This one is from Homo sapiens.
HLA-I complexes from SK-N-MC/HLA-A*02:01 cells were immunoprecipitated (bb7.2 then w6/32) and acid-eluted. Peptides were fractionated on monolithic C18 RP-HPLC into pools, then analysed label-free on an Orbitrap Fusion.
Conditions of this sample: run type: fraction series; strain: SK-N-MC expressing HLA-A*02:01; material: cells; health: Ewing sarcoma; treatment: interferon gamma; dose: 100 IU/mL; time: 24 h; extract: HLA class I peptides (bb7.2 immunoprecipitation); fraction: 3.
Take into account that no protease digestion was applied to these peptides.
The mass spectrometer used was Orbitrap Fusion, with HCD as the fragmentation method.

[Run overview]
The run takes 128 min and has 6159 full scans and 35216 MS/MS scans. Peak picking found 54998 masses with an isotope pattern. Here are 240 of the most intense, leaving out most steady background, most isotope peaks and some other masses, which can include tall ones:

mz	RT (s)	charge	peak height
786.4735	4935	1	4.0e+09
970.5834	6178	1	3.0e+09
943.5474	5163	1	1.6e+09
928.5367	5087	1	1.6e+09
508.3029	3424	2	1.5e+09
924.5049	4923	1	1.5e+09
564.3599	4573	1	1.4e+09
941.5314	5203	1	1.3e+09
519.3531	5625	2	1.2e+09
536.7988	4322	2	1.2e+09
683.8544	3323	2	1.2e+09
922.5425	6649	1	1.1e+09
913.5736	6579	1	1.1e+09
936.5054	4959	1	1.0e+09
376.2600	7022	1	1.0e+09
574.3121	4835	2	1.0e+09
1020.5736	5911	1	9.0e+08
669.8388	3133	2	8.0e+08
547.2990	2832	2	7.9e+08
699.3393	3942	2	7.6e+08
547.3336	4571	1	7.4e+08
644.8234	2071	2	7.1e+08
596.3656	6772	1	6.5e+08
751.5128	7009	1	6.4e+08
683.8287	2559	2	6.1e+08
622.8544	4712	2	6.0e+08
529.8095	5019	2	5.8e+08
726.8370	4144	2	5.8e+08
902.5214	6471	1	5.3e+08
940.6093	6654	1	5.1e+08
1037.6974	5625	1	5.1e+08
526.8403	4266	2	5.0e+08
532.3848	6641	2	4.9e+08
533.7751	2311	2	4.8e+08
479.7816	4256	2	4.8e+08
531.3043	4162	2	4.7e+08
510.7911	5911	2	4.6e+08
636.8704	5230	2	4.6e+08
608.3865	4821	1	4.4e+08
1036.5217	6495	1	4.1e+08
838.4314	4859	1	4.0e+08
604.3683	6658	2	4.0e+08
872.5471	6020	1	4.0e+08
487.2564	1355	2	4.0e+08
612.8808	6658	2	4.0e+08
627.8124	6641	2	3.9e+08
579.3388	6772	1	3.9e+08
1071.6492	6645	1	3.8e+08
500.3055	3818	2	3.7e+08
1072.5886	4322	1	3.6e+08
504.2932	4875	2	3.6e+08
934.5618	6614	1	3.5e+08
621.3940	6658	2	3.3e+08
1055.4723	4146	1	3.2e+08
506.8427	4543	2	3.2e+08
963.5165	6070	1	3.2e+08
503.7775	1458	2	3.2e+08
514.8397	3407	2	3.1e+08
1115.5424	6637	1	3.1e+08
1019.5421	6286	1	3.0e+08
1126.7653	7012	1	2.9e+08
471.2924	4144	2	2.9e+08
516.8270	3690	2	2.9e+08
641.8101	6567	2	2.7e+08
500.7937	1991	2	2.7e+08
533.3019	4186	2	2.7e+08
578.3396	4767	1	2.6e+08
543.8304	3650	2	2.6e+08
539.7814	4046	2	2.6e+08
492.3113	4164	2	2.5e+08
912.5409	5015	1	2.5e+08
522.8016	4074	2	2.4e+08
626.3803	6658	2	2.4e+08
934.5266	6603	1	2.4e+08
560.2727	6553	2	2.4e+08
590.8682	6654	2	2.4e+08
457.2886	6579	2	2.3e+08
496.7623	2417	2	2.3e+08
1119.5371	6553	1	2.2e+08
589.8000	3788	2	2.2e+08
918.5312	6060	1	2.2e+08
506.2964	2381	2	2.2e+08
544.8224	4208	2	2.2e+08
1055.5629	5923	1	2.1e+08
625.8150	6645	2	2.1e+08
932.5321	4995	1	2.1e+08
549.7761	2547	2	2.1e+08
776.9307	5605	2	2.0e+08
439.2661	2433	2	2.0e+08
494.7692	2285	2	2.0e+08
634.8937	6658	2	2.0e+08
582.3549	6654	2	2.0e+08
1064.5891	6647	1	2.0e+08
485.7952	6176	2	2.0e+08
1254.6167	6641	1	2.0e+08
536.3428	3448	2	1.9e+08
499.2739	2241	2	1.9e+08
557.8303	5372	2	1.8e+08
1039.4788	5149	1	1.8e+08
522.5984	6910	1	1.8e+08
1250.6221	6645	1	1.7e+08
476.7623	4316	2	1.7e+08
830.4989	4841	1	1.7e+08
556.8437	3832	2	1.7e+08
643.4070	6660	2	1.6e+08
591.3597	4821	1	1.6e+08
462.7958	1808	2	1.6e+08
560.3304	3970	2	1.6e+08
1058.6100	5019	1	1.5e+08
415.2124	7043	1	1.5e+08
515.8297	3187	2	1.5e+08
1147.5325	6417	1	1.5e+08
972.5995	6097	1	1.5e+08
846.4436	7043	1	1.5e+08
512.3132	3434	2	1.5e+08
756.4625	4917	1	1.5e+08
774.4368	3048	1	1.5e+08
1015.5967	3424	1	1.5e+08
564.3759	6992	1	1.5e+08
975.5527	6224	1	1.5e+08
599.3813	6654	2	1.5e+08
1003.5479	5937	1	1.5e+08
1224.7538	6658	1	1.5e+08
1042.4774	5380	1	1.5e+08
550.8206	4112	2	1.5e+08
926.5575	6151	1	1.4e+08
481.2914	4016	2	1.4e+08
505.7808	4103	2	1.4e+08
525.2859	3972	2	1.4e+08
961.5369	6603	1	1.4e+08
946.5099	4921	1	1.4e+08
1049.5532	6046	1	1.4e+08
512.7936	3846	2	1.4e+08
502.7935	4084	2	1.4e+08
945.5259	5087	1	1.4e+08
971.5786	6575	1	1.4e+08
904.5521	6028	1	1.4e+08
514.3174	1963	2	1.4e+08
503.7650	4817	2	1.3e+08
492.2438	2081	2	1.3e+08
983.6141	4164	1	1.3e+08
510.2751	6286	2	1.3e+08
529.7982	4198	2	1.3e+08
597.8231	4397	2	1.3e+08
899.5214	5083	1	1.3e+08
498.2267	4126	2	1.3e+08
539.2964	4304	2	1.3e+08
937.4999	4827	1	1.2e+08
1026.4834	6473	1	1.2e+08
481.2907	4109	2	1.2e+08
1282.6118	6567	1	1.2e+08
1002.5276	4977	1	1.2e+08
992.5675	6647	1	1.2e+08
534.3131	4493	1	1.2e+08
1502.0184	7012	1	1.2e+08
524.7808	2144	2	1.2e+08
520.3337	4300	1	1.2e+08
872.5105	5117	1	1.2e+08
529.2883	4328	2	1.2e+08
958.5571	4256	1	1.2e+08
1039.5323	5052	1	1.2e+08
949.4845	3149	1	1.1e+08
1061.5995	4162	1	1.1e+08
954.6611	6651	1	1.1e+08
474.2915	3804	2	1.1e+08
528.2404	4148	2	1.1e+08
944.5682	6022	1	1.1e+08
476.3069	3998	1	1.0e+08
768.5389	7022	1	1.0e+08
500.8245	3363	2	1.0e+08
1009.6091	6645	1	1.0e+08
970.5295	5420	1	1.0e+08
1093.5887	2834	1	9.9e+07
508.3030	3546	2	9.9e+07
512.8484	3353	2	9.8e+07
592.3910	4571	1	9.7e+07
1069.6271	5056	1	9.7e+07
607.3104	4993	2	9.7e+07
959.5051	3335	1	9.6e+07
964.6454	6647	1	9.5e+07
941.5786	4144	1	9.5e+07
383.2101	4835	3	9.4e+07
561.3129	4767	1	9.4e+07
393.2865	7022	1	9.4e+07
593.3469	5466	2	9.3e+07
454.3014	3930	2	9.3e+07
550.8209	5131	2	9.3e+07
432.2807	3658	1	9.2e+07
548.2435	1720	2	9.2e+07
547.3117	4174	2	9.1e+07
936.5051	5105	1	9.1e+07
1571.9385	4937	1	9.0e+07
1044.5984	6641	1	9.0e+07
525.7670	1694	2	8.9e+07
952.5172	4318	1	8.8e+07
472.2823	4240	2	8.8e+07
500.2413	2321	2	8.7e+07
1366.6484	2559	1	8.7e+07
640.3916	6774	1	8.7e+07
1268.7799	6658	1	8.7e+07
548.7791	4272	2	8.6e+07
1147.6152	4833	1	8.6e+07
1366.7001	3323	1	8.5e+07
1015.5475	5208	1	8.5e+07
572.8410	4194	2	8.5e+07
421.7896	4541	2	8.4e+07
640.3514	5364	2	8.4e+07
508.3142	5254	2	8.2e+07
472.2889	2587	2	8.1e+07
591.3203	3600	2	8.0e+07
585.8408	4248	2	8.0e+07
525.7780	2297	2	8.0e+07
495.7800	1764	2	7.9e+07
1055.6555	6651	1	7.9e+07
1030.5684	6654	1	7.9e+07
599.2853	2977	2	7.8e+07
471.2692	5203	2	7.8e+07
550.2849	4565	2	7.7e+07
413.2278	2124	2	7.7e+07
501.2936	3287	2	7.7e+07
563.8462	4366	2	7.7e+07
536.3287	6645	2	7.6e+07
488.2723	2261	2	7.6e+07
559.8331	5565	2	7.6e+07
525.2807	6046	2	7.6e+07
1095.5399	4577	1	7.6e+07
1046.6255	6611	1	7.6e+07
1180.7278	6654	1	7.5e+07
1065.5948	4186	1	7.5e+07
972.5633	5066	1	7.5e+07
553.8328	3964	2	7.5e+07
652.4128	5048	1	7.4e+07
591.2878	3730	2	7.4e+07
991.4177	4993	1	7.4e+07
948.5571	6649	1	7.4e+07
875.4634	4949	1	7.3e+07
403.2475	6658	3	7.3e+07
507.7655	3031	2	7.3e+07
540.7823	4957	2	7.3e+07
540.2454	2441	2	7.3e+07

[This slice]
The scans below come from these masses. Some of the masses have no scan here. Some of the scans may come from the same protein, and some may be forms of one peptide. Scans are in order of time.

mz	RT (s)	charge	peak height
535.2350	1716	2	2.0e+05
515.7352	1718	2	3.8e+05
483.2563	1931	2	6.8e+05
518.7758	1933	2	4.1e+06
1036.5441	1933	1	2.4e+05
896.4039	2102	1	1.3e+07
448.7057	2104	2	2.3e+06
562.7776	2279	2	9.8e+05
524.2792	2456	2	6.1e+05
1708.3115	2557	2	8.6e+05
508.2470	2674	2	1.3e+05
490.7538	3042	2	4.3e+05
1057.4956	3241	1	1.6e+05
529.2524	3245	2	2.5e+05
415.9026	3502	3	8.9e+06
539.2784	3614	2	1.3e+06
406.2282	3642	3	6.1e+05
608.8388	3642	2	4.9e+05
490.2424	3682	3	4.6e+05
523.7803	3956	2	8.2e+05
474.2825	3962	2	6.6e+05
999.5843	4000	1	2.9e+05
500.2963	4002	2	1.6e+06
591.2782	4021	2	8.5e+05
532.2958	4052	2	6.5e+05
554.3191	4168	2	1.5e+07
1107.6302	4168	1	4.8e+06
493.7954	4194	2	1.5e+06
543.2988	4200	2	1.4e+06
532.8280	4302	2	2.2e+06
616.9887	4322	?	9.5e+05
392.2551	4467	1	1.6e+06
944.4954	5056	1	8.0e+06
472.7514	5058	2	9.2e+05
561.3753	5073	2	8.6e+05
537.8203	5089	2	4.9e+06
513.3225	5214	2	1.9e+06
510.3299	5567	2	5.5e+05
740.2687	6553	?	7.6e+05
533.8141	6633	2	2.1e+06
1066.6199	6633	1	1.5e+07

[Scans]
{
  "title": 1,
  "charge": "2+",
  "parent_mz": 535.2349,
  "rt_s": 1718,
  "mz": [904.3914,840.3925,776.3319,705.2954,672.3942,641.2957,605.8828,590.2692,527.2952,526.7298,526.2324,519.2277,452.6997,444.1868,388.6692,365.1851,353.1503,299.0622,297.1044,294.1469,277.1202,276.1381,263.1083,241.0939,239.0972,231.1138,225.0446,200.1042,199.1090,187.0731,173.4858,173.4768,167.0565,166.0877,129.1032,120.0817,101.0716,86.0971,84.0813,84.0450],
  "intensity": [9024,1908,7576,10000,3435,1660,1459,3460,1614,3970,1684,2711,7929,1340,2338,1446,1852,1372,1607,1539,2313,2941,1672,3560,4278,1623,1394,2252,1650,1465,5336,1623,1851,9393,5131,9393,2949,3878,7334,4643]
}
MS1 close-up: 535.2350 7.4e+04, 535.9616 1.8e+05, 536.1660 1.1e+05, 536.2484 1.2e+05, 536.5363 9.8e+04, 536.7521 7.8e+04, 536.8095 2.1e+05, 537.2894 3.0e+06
Proposed peptides: {"KM(+15.99)DQADAQF": "high"}
Protein: RNA polymerase-associated protein CTR9 homolog (CTR9, Q6PD62)
Marked peaks:
166.0877: y1
294.1469: y2
365.1851: y3
276.1381: b2
519.2277: b4
590.2692: b5
705.2954: b6
353.1503: b6^2
776.3319: b7
388.6692: b7^2
904.3914: b8
452.6997: b8^2
277.1202: y2-17
641.2957: b6-64
840.3925: b8-64
444.1868: b8-17^2
526.2324: prec-18^2
526.7298: prec-17^2
187.0731: int(AD)
200.1042: int(QA)
84.0450: imm Q-17
84.0813: imm K-17
101.0716: imm Q
120.0817: imm F

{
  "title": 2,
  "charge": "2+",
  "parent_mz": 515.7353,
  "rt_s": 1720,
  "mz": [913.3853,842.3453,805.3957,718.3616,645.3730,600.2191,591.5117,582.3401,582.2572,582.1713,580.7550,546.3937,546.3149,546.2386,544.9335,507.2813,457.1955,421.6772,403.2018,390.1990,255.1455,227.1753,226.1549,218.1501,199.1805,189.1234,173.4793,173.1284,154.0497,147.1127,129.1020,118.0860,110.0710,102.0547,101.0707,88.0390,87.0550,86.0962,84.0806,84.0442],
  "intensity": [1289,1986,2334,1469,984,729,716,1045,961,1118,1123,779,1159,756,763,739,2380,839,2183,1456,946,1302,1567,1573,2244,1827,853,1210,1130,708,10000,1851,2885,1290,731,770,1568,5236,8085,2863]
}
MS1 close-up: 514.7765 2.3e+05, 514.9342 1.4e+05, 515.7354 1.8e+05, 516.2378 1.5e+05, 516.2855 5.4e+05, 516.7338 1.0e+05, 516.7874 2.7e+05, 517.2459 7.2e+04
Proposed peptides: {"SM(+15.99)NNHLEAV": "fairly high"}
Protein: HAUS augmin-like complex subunit 2 (HAUS2, Q9NVX0)
Marked peaks:
118.0860: y1
189.1234: y2
600.2191: b5
842.3453: b7
421.6772: b7^2
913.3853: b8
457.1955: b8^2
84.0442: imm E-18
86.0962: imm L/I
87.0550: imm N
102.0547: imm E
110.0710: imm H

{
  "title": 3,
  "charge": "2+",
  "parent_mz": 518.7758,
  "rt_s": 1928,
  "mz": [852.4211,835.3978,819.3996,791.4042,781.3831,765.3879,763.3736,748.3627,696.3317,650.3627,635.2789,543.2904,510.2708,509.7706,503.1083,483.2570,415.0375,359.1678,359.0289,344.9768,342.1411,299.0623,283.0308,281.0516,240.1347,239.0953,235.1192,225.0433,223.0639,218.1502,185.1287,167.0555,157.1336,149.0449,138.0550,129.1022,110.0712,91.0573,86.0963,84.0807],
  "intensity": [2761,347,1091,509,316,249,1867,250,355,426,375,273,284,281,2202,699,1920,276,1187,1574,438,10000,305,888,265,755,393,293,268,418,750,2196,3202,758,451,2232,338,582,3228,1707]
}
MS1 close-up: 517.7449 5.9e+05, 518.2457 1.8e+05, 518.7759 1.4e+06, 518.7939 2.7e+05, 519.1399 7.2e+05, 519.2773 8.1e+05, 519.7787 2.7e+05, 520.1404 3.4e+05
Proposed peptides: {"ALSDRFEKA": "high"}
Protein: AF4/FMR2 family member 4 (AFF4, Q9UHB7)
Marked peaks:
218.1502: y2
650.3627: y5
765.3879: y6
852.4211: y7
483.2570: y8^2
185.1287: b2
543.2904: b5
819.3996: b7
748.3627: y6-17
835.3978: y7-17
157.1336: a2
791.4042: a7
509.7706: prec-18^2
359.1678: int(SDR)
84.0807: imm K-17
86.0963: imm L/I
510.2708: prec-18^2 iso1

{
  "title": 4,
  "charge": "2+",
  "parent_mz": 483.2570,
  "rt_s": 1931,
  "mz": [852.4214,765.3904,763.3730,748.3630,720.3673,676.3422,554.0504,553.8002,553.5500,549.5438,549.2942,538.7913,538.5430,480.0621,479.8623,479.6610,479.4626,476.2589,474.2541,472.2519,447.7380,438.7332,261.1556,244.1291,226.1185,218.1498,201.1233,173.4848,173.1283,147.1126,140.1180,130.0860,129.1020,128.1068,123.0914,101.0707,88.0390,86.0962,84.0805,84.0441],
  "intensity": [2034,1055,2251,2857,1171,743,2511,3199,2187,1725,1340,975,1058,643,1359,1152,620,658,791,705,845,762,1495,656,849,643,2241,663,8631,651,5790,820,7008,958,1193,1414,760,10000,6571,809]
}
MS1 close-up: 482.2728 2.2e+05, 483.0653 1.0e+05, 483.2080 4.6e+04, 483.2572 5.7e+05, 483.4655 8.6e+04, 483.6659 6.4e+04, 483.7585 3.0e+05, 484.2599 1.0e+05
Relative to scan 3, this peptide measures about 71.04 Da lighter. The peaks in common include scan 3's y2, y6 and y7. Shifted by that mass: that scan's b5 to 472.2519 (b4 here), b7 to 748.3630 (b6 here).
Proposed peptides: {"LSDRFEKA": "high"}
Protein: AF4/FMR2 family member 4 (AFF4, Q9UHB7)
Marked peaks:
218.1498: y2
765.3904: y6
852.4214: y7
201.1233: b2
472.2519: b4
748.3630: b6
438.7332: b7^2
173.1283: a2
720.3673: a6
474.2541: prec-18^2
84.0441: imm E-18
84.0805: imm K-17
86.0962: imm L/I
88.0390: imm D

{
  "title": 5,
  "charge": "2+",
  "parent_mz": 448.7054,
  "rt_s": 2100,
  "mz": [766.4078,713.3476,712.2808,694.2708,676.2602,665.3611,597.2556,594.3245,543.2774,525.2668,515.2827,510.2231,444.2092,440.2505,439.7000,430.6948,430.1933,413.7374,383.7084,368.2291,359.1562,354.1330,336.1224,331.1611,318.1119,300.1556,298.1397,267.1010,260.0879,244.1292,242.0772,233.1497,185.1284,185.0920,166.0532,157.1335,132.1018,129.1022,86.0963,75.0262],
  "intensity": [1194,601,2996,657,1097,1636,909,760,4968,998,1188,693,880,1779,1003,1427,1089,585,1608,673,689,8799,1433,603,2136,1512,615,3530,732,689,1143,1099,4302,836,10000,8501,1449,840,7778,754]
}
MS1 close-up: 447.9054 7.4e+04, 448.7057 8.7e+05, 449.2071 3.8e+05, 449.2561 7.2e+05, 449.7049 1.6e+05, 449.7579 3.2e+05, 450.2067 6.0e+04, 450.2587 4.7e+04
Proposed peptides: {"ALDSGVSTM(+15.99)": "high"}
Protein: Mitochondrial carrier homolog 2 (MTCH2, Q9Y6C9)
Marked peaks:
166.0532: y1
267.1010: y2
354.1330: y3
510.2231: y5
597.2556: y6
712.2808: y7
185.1284: b2
300.1556: b3
444.2092: b5
543.2774: b6
336.1224: y3-18
694.2708: y7-18
525.2668: b6-18
713.3476: b8-18
157.1335: a2
515.2827: a6
439.7000: prec-18^2
242.0772: int(DSG-18)
244.1292: int(SGV)
260.0879: int(DSG)
331.1611: int(SGVS)
359.1562: int(DSGV)
86.0963: imm L/I
Probable second peptide in the scan: APKAPEATL, charge 2, m/z 449.26; its peaks: y1 132.1018, y2 233.1497, b4 368.2291, b6 594.3245, b7 665.3611, b8 766.4078

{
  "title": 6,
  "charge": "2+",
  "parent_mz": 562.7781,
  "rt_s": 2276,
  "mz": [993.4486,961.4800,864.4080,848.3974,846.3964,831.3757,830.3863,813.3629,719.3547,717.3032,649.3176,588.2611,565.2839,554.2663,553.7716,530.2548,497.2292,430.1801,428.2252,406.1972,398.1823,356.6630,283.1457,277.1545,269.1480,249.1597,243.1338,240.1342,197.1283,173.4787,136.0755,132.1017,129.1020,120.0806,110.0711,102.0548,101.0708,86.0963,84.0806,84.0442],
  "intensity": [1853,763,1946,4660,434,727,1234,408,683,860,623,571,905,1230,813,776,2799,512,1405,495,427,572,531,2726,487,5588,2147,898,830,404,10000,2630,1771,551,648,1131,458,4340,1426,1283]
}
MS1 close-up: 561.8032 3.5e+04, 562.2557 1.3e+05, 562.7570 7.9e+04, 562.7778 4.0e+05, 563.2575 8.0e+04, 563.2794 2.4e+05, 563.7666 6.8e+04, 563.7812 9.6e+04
Proposed peptides: {"YLEKDSQEL": "high"}
Protein: MRN complex-interacting protein (MRNIP, Q6NTE8)
Marked peaks:
132.1017: y1
719.3547: y6
848.3974: y7
961.4800: y8
277.1545: b2
406.1972: b3
649.3176: b5
864.4080: b7
993.4486: b8
497.2292: b8^2
243.1338: y2-18
830.3863: y7-18
831.3757: y7-17
846.3964: b7-18
249.1597: a2
553.7716: prec-18^2
554.2663: prec-17^2
84.0442: imm E-18
84.0806: imm K-17
86.0963: imm L/I
101.0708: imm Q
102.0548: imm E
136.0755: imm Y

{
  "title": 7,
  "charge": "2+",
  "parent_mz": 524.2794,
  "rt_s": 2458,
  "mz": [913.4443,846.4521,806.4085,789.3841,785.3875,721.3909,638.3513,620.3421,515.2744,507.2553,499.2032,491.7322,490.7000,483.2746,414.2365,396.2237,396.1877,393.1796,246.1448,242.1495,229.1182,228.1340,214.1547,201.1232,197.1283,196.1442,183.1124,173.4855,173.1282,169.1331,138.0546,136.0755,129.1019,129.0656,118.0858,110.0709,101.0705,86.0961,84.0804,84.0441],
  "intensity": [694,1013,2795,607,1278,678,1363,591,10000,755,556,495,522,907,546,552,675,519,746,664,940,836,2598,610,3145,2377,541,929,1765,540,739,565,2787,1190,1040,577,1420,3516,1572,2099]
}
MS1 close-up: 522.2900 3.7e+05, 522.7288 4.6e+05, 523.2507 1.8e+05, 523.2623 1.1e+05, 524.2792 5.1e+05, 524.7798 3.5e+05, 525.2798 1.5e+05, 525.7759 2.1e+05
Proposed peptides: {"QIGDKIM(+15.99)QV": "high"}
Protein: Tax1-binding protein 3 (TAX1BP3, O14907)
Marked peaks:
118.0858: y1
246.1448: y2
393.1796: y3
806.4085: y7
242.1495: b2
228.1340: y2-18
229.1182: y2-17
789.3841: y7-17
396.1877: b4-18
638.3513: b6-17
785.3875: b7-17
913.4443: b8-17
101.0705: a1
214.1547: a2
515.2744: prec-18^2
414.2365: int(IGDK)
84.0441: imm Q-17
84.0804: imm K-17
86.0961: imm L/I

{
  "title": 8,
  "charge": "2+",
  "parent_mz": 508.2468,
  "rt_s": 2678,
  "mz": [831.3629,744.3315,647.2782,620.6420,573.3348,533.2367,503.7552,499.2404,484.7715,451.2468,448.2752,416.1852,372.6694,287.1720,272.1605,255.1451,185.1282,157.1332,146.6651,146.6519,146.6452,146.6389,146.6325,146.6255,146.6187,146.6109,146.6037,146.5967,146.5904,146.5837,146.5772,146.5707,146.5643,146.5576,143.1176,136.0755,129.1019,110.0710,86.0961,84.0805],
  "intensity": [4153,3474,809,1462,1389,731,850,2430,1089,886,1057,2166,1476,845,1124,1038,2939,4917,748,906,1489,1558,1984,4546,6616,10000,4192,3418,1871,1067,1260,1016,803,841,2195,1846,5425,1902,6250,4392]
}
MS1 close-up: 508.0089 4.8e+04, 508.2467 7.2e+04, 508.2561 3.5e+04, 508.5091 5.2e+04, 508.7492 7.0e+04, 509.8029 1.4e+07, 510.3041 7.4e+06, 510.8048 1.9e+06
Proposed peptides: {"ALSPNYDHV": "high"}
Protein: Eukaryotic translation initiation factor 3 subunit I (EIF3I, Q13347)
Marked peaks:
255.1451: y2
533.2367: y4
647.2782: y5
744.3315: y6
372.6694: y6^2
831.3629: y7
416.1852: y7^2
185.1282: b2
272.1605: b3
157.1332: a2
499.2404: prec-18^2
86.0961: imm L/I
110.0710: imm H
136.0755: imm Y

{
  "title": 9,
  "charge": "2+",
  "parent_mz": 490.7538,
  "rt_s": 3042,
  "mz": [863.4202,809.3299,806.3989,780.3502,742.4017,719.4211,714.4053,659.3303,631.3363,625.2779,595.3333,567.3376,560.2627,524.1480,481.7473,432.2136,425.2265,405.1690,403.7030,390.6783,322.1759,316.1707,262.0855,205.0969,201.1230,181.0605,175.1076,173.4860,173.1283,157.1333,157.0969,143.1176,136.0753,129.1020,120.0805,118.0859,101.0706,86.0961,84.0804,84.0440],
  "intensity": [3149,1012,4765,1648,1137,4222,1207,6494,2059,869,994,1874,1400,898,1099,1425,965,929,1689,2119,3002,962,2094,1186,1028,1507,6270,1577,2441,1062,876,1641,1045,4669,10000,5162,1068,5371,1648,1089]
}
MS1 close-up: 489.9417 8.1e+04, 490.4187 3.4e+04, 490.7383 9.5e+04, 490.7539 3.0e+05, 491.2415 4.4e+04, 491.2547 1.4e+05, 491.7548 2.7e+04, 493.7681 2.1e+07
Proposed peptides: {"NM(+15.99)ARAVFGV": "high"}
Protein: Transmembrane protein 70, mitochondrial (TMEM70, Q9BUB7)
Marked peaks:
118.0859: y1
175.1076: y2
322.1759: y3
719.4211: y7
262.0855: b2
560.2627: b5
659.3303: b6
806.3989: b7
403.7030: b7^2
863.4202: b8
432.2136: b8^2
157.0969: y2-18
425.2265: b4-64
595.3333: b6-64
742.4017: b7-64
631.3363: a6
481.7473: prec-18^2
205.0969: int(FG)
120.0805: imm F

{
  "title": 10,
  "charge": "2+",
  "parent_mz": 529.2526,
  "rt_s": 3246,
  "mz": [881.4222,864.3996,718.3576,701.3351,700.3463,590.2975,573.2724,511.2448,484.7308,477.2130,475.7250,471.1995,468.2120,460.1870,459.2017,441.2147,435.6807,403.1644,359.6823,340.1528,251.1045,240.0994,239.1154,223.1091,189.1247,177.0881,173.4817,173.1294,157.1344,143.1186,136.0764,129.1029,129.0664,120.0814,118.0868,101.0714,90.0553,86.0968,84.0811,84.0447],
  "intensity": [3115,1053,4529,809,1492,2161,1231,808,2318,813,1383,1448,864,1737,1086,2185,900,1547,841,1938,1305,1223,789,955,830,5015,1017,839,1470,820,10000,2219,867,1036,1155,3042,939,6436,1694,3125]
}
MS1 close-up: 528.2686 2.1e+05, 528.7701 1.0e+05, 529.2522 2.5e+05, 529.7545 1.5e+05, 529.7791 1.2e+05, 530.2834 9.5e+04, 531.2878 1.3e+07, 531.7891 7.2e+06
Proposed peptides: {"QQYGIQYSA": "high"}
Protein: Protein TFG (TFG, Q92734)
Marked peaks:
90.0553: y1
177.0881: y2
340.1528: y3
468.2120: y4
477.2130: b4
590.2975: b5
718.3576: b6
881.4222: b7
239.1154: b2-18
240.0994: b2-17
403.1644: b3-17
459.2017: b4-18
460.1870: b4-17
573.2724: b5-17
700.3463: b6-18
701.3351: b6-17
864.3996: b7-17
101.0714: a1
223.1091: int(YS-28)
251.1045: int(YS)
84.0447: imm Q-17
86.0968: imm L/I
136.0764: imm Y

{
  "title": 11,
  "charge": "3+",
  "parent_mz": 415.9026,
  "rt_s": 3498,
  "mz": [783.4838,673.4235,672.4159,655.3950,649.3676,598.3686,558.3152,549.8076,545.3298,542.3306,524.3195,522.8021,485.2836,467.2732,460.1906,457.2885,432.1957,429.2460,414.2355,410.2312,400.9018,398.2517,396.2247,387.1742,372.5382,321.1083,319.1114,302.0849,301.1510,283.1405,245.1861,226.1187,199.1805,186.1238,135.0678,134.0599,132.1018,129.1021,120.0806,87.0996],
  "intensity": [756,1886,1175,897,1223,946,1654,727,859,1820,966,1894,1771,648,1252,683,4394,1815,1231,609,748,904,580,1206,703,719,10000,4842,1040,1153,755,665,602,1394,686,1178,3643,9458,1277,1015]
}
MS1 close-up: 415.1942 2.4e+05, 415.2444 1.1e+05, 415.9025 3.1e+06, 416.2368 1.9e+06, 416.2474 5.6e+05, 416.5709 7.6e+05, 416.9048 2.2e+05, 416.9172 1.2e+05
Proposed peptides: no reliable match

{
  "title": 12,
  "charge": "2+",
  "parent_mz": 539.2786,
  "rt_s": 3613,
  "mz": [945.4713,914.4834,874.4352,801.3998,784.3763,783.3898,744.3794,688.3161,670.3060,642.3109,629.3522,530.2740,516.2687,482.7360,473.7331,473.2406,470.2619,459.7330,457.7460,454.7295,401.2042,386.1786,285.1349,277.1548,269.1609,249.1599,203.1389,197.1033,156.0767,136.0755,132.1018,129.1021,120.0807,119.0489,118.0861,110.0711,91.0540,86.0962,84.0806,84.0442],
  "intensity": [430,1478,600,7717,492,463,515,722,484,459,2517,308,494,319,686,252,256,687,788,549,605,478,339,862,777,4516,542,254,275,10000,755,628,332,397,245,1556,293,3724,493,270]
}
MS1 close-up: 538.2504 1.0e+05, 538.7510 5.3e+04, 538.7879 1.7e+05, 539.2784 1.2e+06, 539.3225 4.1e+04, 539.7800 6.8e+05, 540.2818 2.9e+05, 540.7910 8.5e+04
Proposed peptides: {"YLGDGRFHL": "high"}
Protein: 2-(3-amino-3-carboxypropyl)histidine synthase subunit 1 (DPH1, Q9BZG8)
Marked peaks:
132.1018: y1
269.1609: y2
629.3522: y5
744.3794: y6
801.3998: y7
401.2042: y7^2
914.4834: y8
457.7460: y8^2
277.1548: b2
473.7331: b8^2
783.3898: y7-18
784.3763: y7-17
249.1599: a2
530.2740: prec-18^2
285.1349: int(FH)
386.1786: int(GDGR)
86.0962: imm L/I
110.0711: imm H
120.0807: imm F
136.0755: imm Y

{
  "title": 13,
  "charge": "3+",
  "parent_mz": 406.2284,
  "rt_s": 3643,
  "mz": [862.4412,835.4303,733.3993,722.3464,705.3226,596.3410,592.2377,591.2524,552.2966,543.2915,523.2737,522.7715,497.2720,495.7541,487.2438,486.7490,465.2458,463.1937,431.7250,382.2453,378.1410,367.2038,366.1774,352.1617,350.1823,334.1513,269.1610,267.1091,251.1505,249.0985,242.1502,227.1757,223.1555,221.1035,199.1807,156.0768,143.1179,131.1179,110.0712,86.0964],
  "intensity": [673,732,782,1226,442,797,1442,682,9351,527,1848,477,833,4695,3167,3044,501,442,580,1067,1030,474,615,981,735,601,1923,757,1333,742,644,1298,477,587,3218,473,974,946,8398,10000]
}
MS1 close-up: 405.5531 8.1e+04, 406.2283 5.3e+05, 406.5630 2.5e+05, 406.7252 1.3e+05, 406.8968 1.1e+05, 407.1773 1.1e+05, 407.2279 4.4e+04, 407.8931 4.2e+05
Proposed peptides: {"ILQEHVDLHL": "high"}
Protein: Zinc finger-containing ubiquitin peptidase 1 (ZUP1, Q96AP4)
Marked peaks:
269.1610: y2
382.2453: y3
497.2720: y4
596.3410: y5
733.3993: y6
367.2038: y6^2
862.4412: y7
431.7250: y7^2
495.7541: y8^2
552.2966: y9^2
227.1757: b2
835.4303: b7
543.2915: b9^2
251.1505: y2-18
486.7490: y8-18^2
487.2438: y8-17^2
199.1807: a2
242.1502: int(LQ)
249.0985: int(EH-18)
267.1091: int(EH)
352.1617: int(HVD)
366.1774: int(EHV)
465.2458: int(HVDL)
86.0964: imm L/I
110.0712: imm H

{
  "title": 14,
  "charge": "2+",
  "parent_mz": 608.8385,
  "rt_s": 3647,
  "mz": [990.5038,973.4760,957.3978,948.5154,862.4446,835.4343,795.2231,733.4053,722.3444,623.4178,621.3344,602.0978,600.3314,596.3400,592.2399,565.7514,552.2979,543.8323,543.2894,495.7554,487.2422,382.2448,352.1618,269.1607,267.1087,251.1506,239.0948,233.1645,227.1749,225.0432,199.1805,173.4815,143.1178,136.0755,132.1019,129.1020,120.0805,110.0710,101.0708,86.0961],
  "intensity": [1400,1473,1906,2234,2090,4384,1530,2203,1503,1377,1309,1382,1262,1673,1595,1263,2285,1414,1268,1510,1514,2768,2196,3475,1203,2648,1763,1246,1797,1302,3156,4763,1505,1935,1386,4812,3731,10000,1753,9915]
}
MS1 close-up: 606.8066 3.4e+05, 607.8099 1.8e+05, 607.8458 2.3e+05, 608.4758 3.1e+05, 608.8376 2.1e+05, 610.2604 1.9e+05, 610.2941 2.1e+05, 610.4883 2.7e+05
The same neutral mass as scan 13, at another charge and at about the same time. Recurring here: that scan's b9^2, y2, y3, y5, y6, y7, y8^2 and y9^2.
Proposed peptides: {"ILQEHVDLHL": "high"}
Protein: Zinc finger-containing ubiquitin peptidase 1 (ZUP1, Q96AP4)
Marked peaks:
132.1019: y1
269.1607: y2
382.2448: y3
596.3400: y5
733.4053: y6
862.4446: y7
990.5038: y8
495.7554: y8^2
552.2979: y9^2
227.1749: b2
621.3344: b5
835.4343: b7
948.5154: b8
543.2894: b9^2
251.1506: y2-18
973.4760: y8-17
487.2422: y8-17^2
199.1805: a2
600.3314: prec-17^2
267.1087: int(EH)
352.1618: int(HVD)
86.0961: imm L/I
101.0708: imm Q
110.0710: imm H

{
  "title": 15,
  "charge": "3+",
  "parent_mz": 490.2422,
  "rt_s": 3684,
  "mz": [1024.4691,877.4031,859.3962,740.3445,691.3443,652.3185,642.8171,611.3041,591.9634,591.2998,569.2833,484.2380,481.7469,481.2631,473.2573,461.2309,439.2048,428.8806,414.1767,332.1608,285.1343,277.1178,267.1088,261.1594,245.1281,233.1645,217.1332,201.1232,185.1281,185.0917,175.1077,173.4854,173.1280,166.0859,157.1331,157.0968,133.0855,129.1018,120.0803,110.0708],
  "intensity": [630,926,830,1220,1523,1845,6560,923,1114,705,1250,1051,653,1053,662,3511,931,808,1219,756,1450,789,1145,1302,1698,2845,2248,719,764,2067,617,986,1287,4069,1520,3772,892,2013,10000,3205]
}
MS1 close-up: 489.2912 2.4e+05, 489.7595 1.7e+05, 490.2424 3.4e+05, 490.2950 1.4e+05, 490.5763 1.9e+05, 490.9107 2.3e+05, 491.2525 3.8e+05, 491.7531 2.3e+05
Proposed peptides: {"SPFIFHEKTSEF": "high"}
Protein: Cationic amino acid transporter 2 (SLC7A2, P52569)
Marked peaks:
166.0859: y1
611.3041: y5
740.3445: y6
877.4031: y7
439.2048: y7^2
1024.4691: y8
569.2833: y9^2
642.8171: y10^2
428.8806: y10^3
691.3443: y11^2
461.2309: y11^3
185.0917: b2
332.1608: b3
652.3185: b11^2
277.1178: y2-18
859.3962: y7-18
157.0968: a2
484.2380: prec-18^3
217.1332: int(PF-28)
233.1645: int(FI-28)
245.1281: int(PF)
261.1594: int(FI)
267.1088: int(HE)
285.1343: int(FH)
414.1767: int(FHE)
110.0708: imm H
120.0803: imm F

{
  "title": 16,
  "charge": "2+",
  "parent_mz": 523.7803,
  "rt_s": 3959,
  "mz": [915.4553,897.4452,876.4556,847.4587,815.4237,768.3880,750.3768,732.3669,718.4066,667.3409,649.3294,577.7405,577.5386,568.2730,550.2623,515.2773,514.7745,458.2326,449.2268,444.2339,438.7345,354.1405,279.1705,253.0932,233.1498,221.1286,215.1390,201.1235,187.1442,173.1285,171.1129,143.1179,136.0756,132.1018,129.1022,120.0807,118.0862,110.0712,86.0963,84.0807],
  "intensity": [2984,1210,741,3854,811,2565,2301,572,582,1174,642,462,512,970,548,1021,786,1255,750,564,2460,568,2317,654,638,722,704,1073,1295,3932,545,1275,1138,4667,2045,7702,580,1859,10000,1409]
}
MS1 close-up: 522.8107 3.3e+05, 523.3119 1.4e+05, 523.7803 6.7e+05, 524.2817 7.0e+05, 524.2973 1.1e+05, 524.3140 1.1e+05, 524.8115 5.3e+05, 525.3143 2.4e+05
Proposed peptides: {"LTDHTVTFL": "high"}
Protein: tRNA-splicing endonuclease subunit Sen54 (TSEN54, Q7Z6J9)
Marked peaks:
132.1018: y1
279.1705: y2
215.1390: b2
568.2730: b5
667.3409: b6
768.3880: b7
915.4553: b8
458.2326: b8^2
550.2623: b5-18
649.3294: b6-18
750.3768: b7-18
897.4452: b8-18
449.2268: b8-18^2
187.1442: a2
514.7745: prec-18^2
173.1285: int(TV-28)
201.1235: int(TV)
253.0932: int(DH)
354.1405: int(TDH)
86.0963: imm L/I
110.0712: imm H
120.0807: imm F

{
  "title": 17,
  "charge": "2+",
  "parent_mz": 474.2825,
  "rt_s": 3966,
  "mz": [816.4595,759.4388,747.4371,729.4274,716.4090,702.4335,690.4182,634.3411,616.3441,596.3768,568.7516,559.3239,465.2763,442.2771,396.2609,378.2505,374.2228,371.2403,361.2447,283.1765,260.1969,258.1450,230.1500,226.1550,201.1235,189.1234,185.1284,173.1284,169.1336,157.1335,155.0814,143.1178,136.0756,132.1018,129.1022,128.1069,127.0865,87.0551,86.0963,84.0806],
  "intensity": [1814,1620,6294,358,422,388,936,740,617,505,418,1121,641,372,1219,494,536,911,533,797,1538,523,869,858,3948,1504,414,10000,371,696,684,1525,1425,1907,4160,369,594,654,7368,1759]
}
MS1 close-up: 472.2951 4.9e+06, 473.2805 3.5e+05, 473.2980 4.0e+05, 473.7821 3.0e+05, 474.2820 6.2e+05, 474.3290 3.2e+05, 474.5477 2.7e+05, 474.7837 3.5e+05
Proposed peptides: {"SLGPKLYGI": "high"}
Protein: Choline kinase alpha (CHKA, P35790)
Marked peaks:
132.1018: y1
189.1234: y2
690.4182: y6
747.4371: y7
374.2228: y7^2
201.1235: b2
258.1450: b3
596.3768: b6
759.4388: b7
816.4595: b8
173.1284: a2
230.1500: a3
127.0865: int(GP-28)
155.0814: int(GP)
226.1550: int(PK)
283.1765: int(GPK)
396.2609: int(LGPK)
559.3239: int(PKLYG)
84.0806: imm K-17
86.0963: imm L/I
136.0756: imm Y

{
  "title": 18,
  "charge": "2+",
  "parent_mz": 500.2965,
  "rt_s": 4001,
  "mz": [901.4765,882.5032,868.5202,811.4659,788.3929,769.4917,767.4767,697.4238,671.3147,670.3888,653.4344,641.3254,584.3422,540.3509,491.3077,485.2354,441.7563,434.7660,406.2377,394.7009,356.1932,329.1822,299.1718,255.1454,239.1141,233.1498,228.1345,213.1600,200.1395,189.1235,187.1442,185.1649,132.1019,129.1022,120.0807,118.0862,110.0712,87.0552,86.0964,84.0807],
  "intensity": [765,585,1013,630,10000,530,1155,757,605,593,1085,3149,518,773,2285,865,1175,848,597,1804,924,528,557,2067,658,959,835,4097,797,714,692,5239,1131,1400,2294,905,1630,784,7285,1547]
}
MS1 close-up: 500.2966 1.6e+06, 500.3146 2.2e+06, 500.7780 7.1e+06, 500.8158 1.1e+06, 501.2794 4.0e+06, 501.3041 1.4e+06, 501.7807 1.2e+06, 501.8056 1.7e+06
Proposed peptides: {"NLKEVLNAV": "high"}
Protein: RNA polymerase-associated protein CTR9 homolog (CTR9, Q6PD62)
Marked peaks:
118.0862: y1
189.1235: y2
228.1345: b2
584.3422: b5
697.4238: b6
811.4659: b7
406.2377: b7^2
882.5032: b8
441.7563: b8^2
868.5202: y8-17
87.0552: a1
200.1395: a2
299.1718: int(LNA)
84.0807: imm K-17
86.0964: imm L/I
Probable second peptide in the scan: VLFGVETHV, charge 2, m/z 500.78; its peaks: b2 213.1600, y2 255.1454, y3 356.1932, y4 485.2354, y6 641.3254, y7 788.3929, y8 901.4765

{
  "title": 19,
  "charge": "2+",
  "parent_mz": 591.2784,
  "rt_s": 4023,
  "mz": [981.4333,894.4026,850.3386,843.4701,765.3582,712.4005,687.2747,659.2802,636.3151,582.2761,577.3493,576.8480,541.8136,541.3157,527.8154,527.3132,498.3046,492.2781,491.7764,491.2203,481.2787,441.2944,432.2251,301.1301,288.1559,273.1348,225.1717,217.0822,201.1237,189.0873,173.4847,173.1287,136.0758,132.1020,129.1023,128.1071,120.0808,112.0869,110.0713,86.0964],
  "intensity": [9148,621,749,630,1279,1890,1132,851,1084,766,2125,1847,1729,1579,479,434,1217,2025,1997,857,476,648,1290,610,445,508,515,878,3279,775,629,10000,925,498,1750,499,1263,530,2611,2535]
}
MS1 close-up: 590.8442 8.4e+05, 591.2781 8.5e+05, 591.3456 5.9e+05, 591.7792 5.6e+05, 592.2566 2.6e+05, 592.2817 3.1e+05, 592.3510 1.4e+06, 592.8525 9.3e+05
Proposed peptides: {"SISEEGFHYL": "high"}
Protein: Calcium/calmodulin-dependent protein kinase type II subunit beta (CAMK2B, Q13554) (or a close relative)
Marked peaks:
132.1020: y1
432.2251: y3
636.3151: y5
765.3582: y6
894.4026: y7
981.4333: y8
491.2203: y8^2
201.1237: b2
288.1559: b3
173.1287: a2
582.2761: prec-18^2
189.0873: int(SE-28)
217.0822: int(SE)
273.1348: int(HY-28)
301.1301: int(HY)
86.0964: imm L/I
110.0713: imm H
120.0808: imm F
136.0758: imm Y

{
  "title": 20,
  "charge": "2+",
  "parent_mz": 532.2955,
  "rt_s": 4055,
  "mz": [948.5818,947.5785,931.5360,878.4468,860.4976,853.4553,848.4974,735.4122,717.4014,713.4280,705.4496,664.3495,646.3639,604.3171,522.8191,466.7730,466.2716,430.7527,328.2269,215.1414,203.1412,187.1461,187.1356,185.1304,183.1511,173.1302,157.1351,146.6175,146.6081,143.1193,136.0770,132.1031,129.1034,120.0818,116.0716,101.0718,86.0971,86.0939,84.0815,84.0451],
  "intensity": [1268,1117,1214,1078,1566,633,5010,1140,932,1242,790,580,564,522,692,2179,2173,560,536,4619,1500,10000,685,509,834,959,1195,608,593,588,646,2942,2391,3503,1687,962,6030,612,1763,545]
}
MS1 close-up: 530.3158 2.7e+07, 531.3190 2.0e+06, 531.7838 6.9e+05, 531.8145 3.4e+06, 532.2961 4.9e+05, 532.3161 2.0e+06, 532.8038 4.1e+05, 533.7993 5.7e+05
Proposed peptides: {"PLFAEPYKV": "low", "KLKEM(+15.99)AQSI": "very low"}
More than one sequence is compatible with the scan.
Protein: AF4/FMR2 family member 4 (AFF4, Q9UHB7), if the peptide is right
Marked peaks for the leading candidate:
853.4553: y7
183.1511: a2
84.0451: imm E-18
84.0815: imm K-17
86.0971: imm L/I
120.0818: imm F
136.0770: imm Y

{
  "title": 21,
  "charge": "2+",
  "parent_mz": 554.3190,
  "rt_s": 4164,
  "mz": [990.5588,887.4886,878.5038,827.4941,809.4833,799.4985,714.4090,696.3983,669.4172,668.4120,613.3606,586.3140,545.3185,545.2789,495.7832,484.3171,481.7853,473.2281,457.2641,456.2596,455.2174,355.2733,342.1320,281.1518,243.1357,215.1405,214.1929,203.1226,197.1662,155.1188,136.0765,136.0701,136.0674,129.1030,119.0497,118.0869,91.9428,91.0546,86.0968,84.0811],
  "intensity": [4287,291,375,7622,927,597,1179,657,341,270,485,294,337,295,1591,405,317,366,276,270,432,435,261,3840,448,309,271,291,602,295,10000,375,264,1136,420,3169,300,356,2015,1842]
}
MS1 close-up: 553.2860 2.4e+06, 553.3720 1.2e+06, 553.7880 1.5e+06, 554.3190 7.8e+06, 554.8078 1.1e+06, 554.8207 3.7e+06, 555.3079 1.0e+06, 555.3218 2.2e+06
Proposed peptides: {"KILEETLYV": "high"}
Protein: Dihydroxyacetone phosphate acyltransferase (GNPAT, O15228)
Marked peaks:
118.0869: y1
281.1518: y2
355.2733: b3
484.3171: b4
613.3606: b5
714.4090: b6
827.4941: b7
990.5588: b8
495.7832: b8^2
696.3983: b6-18
809.4833: b7-18
214.1929: a2
799.4985: a7
545.3185: prec-18^2
215.1405: int(TL)
243.1357: int(LE)
473.2281: int(LEET)
84.0811: imm K-17
86.0968: imm L/I
136.0765: imm Y

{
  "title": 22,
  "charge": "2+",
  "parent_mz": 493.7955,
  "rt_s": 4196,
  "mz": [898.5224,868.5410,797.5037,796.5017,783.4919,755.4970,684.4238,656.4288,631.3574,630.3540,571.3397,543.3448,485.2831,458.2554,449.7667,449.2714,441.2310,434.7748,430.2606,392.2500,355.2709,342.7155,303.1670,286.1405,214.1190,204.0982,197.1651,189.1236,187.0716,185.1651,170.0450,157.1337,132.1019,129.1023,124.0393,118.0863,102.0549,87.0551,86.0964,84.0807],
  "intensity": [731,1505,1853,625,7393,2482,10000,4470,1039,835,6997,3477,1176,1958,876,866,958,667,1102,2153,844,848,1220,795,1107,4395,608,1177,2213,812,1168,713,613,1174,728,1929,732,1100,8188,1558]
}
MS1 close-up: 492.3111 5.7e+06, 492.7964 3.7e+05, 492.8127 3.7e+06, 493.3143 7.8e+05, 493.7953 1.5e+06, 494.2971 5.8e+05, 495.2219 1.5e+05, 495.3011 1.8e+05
Proposed peptides: {"RMGLIIVNA": "high"}
Protein: DnaJ homolog subfamily C member 11 (DNAJC11, Q9NVH1)
Marked peaks:
204.0982: y2
303.1670: y3
458.2554: b4
571.3397: b5
684.4238: b6
342.7155: b6^2
783.4919: b7
392.2500: b7^2
449.2714: b8^2
187.0716: y2-17
286.1405: y3-17
441.2310: b4-17
430.2606: a4
543.3448: a5
656.4288: a6
755.4970: a7
485.2831: prec-17^2
214.1190: int(VN)
86.0964: imm L/I
87.0551: imm N

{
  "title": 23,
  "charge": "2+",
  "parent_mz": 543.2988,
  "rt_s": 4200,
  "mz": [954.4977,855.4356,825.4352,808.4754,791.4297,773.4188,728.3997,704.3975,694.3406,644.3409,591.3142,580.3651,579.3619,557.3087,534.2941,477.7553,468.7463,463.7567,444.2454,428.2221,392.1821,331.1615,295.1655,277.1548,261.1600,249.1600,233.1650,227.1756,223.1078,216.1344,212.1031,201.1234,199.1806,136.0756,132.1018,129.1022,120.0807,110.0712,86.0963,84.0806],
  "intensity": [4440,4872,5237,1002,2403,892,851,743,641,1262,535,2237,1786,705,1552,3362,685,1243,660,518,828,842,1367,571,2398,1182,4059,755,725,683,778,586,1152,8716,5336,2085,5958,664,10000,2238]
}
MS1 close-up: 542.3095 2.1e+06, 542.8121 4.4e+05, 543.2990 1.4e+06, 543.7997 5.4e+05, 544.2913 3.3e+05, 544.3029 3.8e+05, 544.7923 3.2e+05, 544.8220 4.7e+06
Proposed peptides: {"FLSKDISYL": "high"}
Protein: Protein DBF4 homolog A (DBF4, Q9UBU7)
Marked peaks:
132.1018: y1
295.1655: y2
825.4352: y7
261.1600: b2
591.3142: b5
704.3975: b6
791.4297: b7
954.4977: b8
477.7553: b8^2
277.1548: y2-18
773.4188: b7-18
468.7463: b8-18^2
233.1650: a2
534.2941: prec-18^2
201.1234: int(LS)
216.1344: int(SK)
331.1615: int(SKD)
444.2454: int(LSKD)
84.0806: imm K-17
86.0963: imm L/I
120.0807: imm F
136.0756: imm Y

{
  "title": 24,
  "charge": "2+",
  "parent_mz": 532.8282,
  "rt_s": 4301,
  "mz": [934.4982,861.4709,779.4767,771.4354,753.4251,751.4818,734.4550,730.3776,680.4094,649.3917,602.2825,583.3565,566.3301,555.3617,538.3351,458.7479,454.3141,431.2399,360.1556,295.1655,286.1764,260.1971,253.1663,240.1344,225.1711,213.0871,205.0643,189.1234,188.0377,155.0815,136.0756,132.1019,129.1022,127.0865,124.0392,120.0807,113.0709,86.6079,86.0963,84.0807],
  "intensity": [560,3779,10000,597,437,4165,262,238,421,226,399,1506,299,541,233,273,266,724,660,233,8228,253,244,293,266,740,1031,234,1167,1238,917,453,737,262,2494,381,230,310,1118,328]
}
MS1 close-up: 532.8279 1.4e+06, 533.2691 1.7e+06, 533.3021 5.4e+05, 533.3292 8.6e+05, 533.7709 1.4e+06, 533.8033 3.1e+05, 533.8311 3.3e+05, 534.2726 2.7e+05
Proposed peptides: {"RLLAEPVPGI": "high"}
Protein: Ubiquitin-conjugating enzyme E2 N (UBE2N, P61088) (or a close relative)
Marked peaks:
132.1019: y1
189.1234: y2
286.1764: y3
454.3141: b4
583.3565: b5
680.4094: b6
779.4767: b7
253.1663: b2-17
566.3301: b5-17
555.3617: a5
751.4818: a7
127.0865: int(PG-28)
155.0815: int(PG)
86.0963: imm L/I

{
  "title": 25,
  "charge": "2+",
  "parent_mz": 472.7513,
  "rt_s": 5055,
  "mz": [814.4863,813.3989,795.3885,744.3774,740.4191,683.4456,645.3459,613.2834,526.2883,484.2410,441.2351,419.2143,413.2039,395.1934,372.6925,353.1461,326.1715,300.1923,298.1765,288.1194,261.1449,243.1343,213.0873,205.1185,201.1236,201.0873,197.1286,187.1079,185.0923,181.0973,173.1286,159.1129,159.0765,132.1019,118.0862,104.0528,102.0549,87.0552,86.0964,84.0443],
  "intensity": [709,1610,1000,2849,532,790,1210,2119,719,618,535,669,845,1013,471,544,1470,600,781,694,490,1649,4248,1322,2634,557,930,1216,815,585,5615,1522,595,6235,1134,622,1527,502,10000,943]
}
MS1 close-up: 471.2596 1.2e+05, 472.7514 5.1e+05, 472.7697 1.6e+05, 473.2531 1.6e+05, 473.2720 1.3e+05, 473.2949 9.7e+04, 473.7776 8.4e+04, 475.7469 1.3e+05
Proposed peptides: {"SLPDISAEI": "high"}
Protein: Choline kinase alpha (CHKA, P35790)
Marked peaks:
132.1019: y1
261.1449: y2
419.2143: y4
744.3774: y7
201.1236: b2
298.1765: b3
413.2039: b4
526.2883: b5
813.3989: b8
243.1343: y2-18
395.1934: b4-18
795.3885: b8-18
173.1286: a2
159.0765: int(SA)
185.0923: int(PD-28)
201.0873: int(AE)
213.0873: int(PD)
288.1194: int(SAE)
326.1715: int(LPD)
484.2410: int(PDISA)
613.2834: int(PDISAE)
84.0443: imm E-18
86.0964: imm L/I
102.0549: imm E

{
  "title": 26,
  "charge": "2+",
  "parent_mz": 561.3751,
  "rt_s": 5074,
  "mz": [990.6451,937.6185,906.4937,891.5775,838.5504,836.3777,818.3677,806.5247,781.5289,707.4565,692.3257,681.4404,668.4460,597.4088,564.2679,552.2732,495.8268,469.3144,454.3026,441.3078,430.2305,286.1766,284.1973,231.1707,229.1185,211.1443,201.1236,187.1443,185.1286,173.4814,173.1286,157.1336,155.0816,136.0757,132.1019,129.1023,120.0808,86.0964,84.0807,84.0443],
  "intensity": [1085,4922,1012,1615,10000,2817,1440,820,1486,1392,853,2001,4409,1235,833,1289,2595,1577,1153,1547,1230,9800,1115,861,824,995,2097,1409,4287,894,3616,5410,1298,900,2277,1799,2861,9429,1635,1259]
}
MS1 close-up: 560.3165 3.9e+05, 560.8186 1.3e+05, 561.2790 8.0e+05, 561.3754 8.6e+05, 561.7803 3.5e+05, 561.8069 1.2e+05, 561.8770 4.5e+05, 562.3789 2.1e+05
Proposed peptides: {"ALVGLARPLVL": "high"}
Protein: Keratinocyte-associated transmembrane protein 2 (KCT2, Q8NC54) (or a close relative)
Marked peaks:
132.1019: y1
231.1707: y2
441.3078: y4
597.4088: y5
668.4460: y6
781.5289: y7
838.5504: y8
937.6185: y9
469.3144: y9^2
185.1286: b2
284.1973: b3
454.3026: b5
681.4404: b7
891.5775: b9
990.6451: b10
495.8268: b10^2
157.1336: a2
211.1443: int(PL)
86.0964: imm L/I
Probable second peptide in the scan: SLFDTQGSPGL, charge 2, m/z 561.28; its peaks: b2 201.1236, y3 286.1766, y5 430.2305, b5 564.2679, b6 692.3257, b8 836.3777

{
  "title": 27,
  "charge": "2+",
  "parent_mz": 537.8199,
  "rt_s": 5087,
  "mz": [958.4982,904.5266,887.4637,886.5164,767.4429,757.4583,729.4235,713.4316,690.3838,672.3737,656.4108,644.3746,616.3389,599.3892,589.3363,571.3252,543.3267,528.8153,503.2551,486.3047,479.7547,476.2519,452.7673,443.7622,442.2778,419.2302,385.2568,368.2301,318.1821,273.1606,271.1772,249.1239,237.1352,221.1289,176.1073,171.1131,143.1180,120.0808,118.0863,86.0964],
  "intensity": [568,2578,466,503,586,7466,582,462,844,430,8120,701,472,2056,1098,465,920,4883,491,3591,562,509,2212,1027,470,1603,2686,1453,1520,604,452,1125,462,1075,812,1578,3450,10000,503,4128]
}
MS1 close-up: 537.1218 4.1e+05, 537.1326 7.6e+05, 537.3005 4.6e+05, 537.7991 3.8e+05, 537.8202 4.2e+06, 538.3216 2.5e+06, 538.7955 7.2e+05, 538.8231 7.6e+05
Proposed peptides: {"GLFTGLTPRL": "high"}
Protein: Mitochondrial carrier homolog 2 (MTCH2, Q9Y6C9)
Marked peaks:
385.2568: y3
486.3047: y4
599.3892: y5
656.4108: y6
757.4583: y7
904.5266: y8
452.7673: y8^2
171.1131: b2
318.1821: b3
419.2302: b4
476.2519: b5
589.3363: b6
690.3838: b7
271.1772: y2-17
368.2301: y3-17
886.5164: y8-18
443.7622: y8-18^2
571.3252: b6-18
672.3737: b7-18
143.1180: a2
528.8153: prec-18^2
221.1289: int(FT-28)
249.1239: int(FT)
86.0964: imm L/I
120.0808: imm F

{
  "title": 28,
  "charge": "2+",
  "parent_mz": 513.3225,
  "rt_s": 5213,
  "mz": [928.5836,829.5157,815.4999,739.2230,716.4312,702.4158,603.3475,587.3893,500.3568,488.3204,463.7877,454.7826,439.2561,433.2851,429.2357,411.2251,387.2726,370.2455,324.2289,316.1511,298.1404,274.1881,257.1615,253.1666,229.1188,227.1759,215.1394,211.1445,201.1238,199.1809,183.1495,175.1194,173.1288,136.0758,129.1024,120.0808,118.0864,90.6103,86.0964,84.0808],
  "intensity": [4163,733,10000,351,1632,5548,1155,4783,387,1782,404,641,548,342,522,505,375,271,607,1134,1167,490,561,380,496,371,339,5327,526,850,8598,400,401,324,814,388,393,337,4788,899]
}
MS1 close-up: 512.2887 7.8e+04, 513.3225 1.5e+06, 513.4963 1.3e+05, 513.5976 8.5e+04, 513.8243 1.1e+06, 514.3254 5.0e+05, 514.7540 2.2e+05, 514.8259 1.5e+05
Proposed peptides: {"PLIDSLIRV": "high"}
Protein: Protein SAAL1 (SAAL1, Q96ER3)
Marked peaks:
118.0864: y1
274.1881: y2
387.2726: y3
500.3568: y4
587.3893: y5
702.4158: y6
815.4999: y7
928.5836: y8
211.1445: b2
324.2289: b3
439.2561: b4
454.7826: b8^2
257.1615: y2-17
370.2455: y3-17
183.1495: a2
173.1288: int(SL-28)
199.1809: int(LI-28)
201.1238: int(SL)
227.1759: int(LI)
229.1188: int(ID)
298.1404: int(IDS-18)
316.1511: int(IDS)
429.2357: int(LIDS)
86.0964: imm L/I

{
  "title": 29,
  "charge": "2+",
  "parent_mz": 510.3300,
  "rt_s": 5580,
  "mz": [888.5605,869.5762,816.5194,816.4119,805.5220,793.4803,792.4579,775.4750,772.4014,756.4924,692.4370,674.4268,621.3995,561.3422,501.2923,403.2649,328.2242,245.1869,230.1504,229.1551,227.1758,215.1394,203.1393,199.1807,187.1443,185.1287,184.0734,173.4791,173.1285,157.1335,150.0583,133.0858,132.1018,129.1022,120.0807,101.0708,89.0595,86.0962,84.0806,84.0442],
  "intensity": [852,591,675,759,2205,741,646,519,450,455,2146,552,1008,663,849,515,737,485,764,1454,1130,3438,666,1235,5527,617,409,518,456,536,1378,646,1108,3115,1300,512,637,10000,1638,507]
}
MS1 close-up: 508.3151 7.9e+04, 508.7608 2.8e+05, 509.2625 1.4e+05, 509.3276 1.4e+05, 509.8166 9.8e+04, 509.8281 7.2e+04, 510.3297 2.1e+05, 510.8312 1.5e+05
Proposed peptides: {"TLIAFTKLL": "high"}
Protein: Mediator of RNA polymerase II transcription subunit 14 (MED14, O60244)
Marked peaks:
132.1018: y1
245.1869: y2
621.3995: y5
692.4370: y6
805.5220: y7
403.2649: y7^2
215.1394: b2
328.2242: b3
775.4750: b7
888.5605: b8
227.1758: y2-18
229.1551: y4-17^2
674.4268: y6-18
187.1443: a2
157.1335: int(IA-28)
185.1287: int(IA)
230.1504: int(TK)
84.0806: imm K-17
86.0962: imm L/I
120.0807: imm F

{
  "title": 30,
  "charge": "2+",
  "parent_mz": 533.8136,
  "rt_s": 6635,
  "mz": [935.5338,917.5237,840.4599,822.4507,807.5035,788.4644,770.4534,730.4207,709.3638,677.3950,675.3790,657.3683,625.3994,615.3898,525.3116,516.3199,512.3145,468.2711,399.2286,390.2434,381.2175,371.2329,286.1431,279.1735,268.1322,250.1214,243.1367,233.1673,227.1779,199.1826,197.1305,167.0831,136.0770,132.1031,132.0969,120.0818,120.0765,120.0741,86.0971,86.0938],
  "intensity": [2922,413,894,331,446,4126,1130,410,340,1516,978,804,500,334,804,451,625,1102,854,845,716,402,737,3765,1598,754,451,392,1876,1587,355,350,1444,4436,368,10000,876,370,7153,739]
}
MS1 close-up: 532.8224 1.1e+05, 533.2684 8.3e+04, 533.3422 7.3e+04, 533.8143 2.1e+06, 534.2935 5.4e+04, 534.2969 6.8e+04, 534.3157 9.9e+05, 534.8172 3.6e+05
Proposed peptides: {"ILYPSTLFL": "high"}
Protein: Serine/threonine-protein phosphatase 2B catalytic subunit beta isoform (PPP3CB, P16298)
Marked peaks:
132.1031: y1
279.1735: y2
677.3950: y6
840.4599: y7
227.1779: b2
390.2434: b3
675.3790: b6
788.4644: b7
935.5338: b8
822.4507: y7-18
657.3683: b6-18
770.4534: b7-18
917.5237: b8-18
199.1826: a2
268.1322: int(PST-18)
286.1431: int(PST)
399.2286: int(PSTL)
86.0971: imm L/I
120.0818: imm F
136.0770: imm Y

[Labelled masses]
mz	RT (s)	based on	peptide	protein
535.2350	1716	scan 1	KM(+15.99)DQADAQF	CTR9
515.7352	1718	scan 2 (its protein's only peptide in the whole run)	SM(+15.99)NNHLEAV	HAUS2 (rests on one peptide)
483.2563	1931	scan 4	LSDRFEKA	AFF4
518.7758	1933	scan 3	ALSDRFEKA	AFF4
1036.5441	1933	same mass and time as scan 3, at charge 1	ALSDRFEKA	AFF4
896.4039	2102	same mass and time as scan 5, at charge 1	ALDSGVSTM(+15.99)	MTCH2
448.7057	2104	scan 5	ALDSGVSTM(+15.99)	MTCH2
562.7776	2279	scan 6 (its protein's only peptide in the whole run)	YLEKDSQEL	MRNIP (rests on one peptide)
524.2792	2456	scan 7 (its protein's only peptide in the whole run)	QIGDKIM(+15.99)QV	TAX1BP3 (rests on one peptide)
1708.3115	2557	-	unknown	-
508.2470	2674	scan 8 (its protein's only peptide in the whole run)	ALSPNYDHV	EIF3I (rests on one peptide)
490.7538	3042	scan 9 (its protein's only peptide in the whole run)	NM(+15.99)ARAVFGV	TMEM70 (rests on one peptide)
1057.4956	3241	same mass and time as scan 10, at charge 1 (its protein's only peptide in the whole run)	QQYGIQYSA	TFG (rests on one peptide)
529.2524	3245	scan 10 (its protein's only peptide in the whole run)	QQYGIQYSA	TFG (rests on one peptide)
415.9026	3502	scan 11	unknown	-
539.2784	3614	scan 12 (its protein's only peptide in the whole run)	YLGDGRFHL	DPH1 (rests on one peptide)
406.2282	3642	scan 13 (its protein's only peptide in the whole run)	ILQEHVDLHL	ZUP1 (rests on one peptide)
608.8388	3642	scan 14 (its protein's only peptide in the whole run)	ILQEHVDLHL	ZUP1 (rests on one peptide)
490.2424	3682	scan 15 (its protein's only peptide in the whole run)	SPFIFHEKTSEF	SLC7A2 (rests on one peptide)
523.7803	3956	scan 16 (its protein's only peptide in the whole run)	LTDHTVTFL	TSEN54 (rests on one peptide)
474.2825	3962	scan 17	SLGPKLYGI	CHKA
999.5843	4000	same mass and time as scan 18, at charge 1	NLKEVLNAV	CTR9
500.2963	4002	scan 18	NLKEVLNAV	CTR9
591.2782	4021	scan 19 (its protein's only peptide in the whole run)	SISEEGFHYL	CAMK2B (or a close relative) (rests on one peptide)
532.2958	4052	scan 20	PLFAEPYKV (uncertain)	AFF4, if the peptide is right
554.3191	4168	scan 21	KILEETLYV	GNPAT
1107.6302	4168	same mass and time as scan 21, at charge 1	KILEETLYV	GNPAT
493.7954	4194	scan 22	RMGLIIVNA	DNAJC11
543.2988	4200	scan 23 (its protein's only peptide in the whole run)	FLSKDISYL	DBF4 (rests on one peptide)
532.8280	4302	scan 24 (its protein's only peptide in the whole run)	RLLAEPVPGI	UBE2N (or a close relative) (rests on one peptide)
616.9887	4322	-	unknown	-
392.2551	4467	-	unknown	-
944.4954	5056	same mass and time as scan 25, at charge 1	SLPDISAEI	CHKA
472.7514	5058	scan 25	SLPDISAEI	CHKA
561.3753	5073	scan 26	ALVGLARPLVL	KCT2 (or a close relative)
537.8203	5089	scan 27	GLFTGLTPRL	MTCH2
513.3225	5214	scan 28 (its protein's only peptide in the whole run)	PLIDSLIRV	SAAL1 (rests on one peptide)
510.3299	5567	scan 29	TLIAFTKLL	MED14
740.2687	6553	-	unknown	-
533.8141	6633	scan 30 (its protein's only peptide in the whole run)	ILYPSTLFL	PPP3CB (rests on one peptide)
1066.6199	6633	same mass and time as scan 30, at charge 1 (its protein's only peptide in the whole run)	ILYPSTLFL	PPP3CB (rests on one peptide)

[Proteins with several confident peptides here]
- Scans 1 and 18: 2 peptides of RNA polymerase-associated protein CTR9 homolog (CTR9, Q6PD62). These scans cover residues 144-152 and 775-783 of its 1173 residues.
- Scans 3 and 4: 2 peptides of AF4/FMR2 family member 4 (AFF4, Q9UHB7). These scans cover residues 931-939 of its 1163 residues. Scan 20 may belong here too.
- Scans 5 and 27: 2 peptides of Mitochondrial carrier homolog 2 (MTCH2, Q9Y6C9). These scans cover residues 69-78 and 207-215 of its 303 residues.
- Scans 17 and 25: 2 peptides of Choline kinase alpha (CHKA, P35790). These scans cover residues 191-199 and 220-228 of its 457 residues.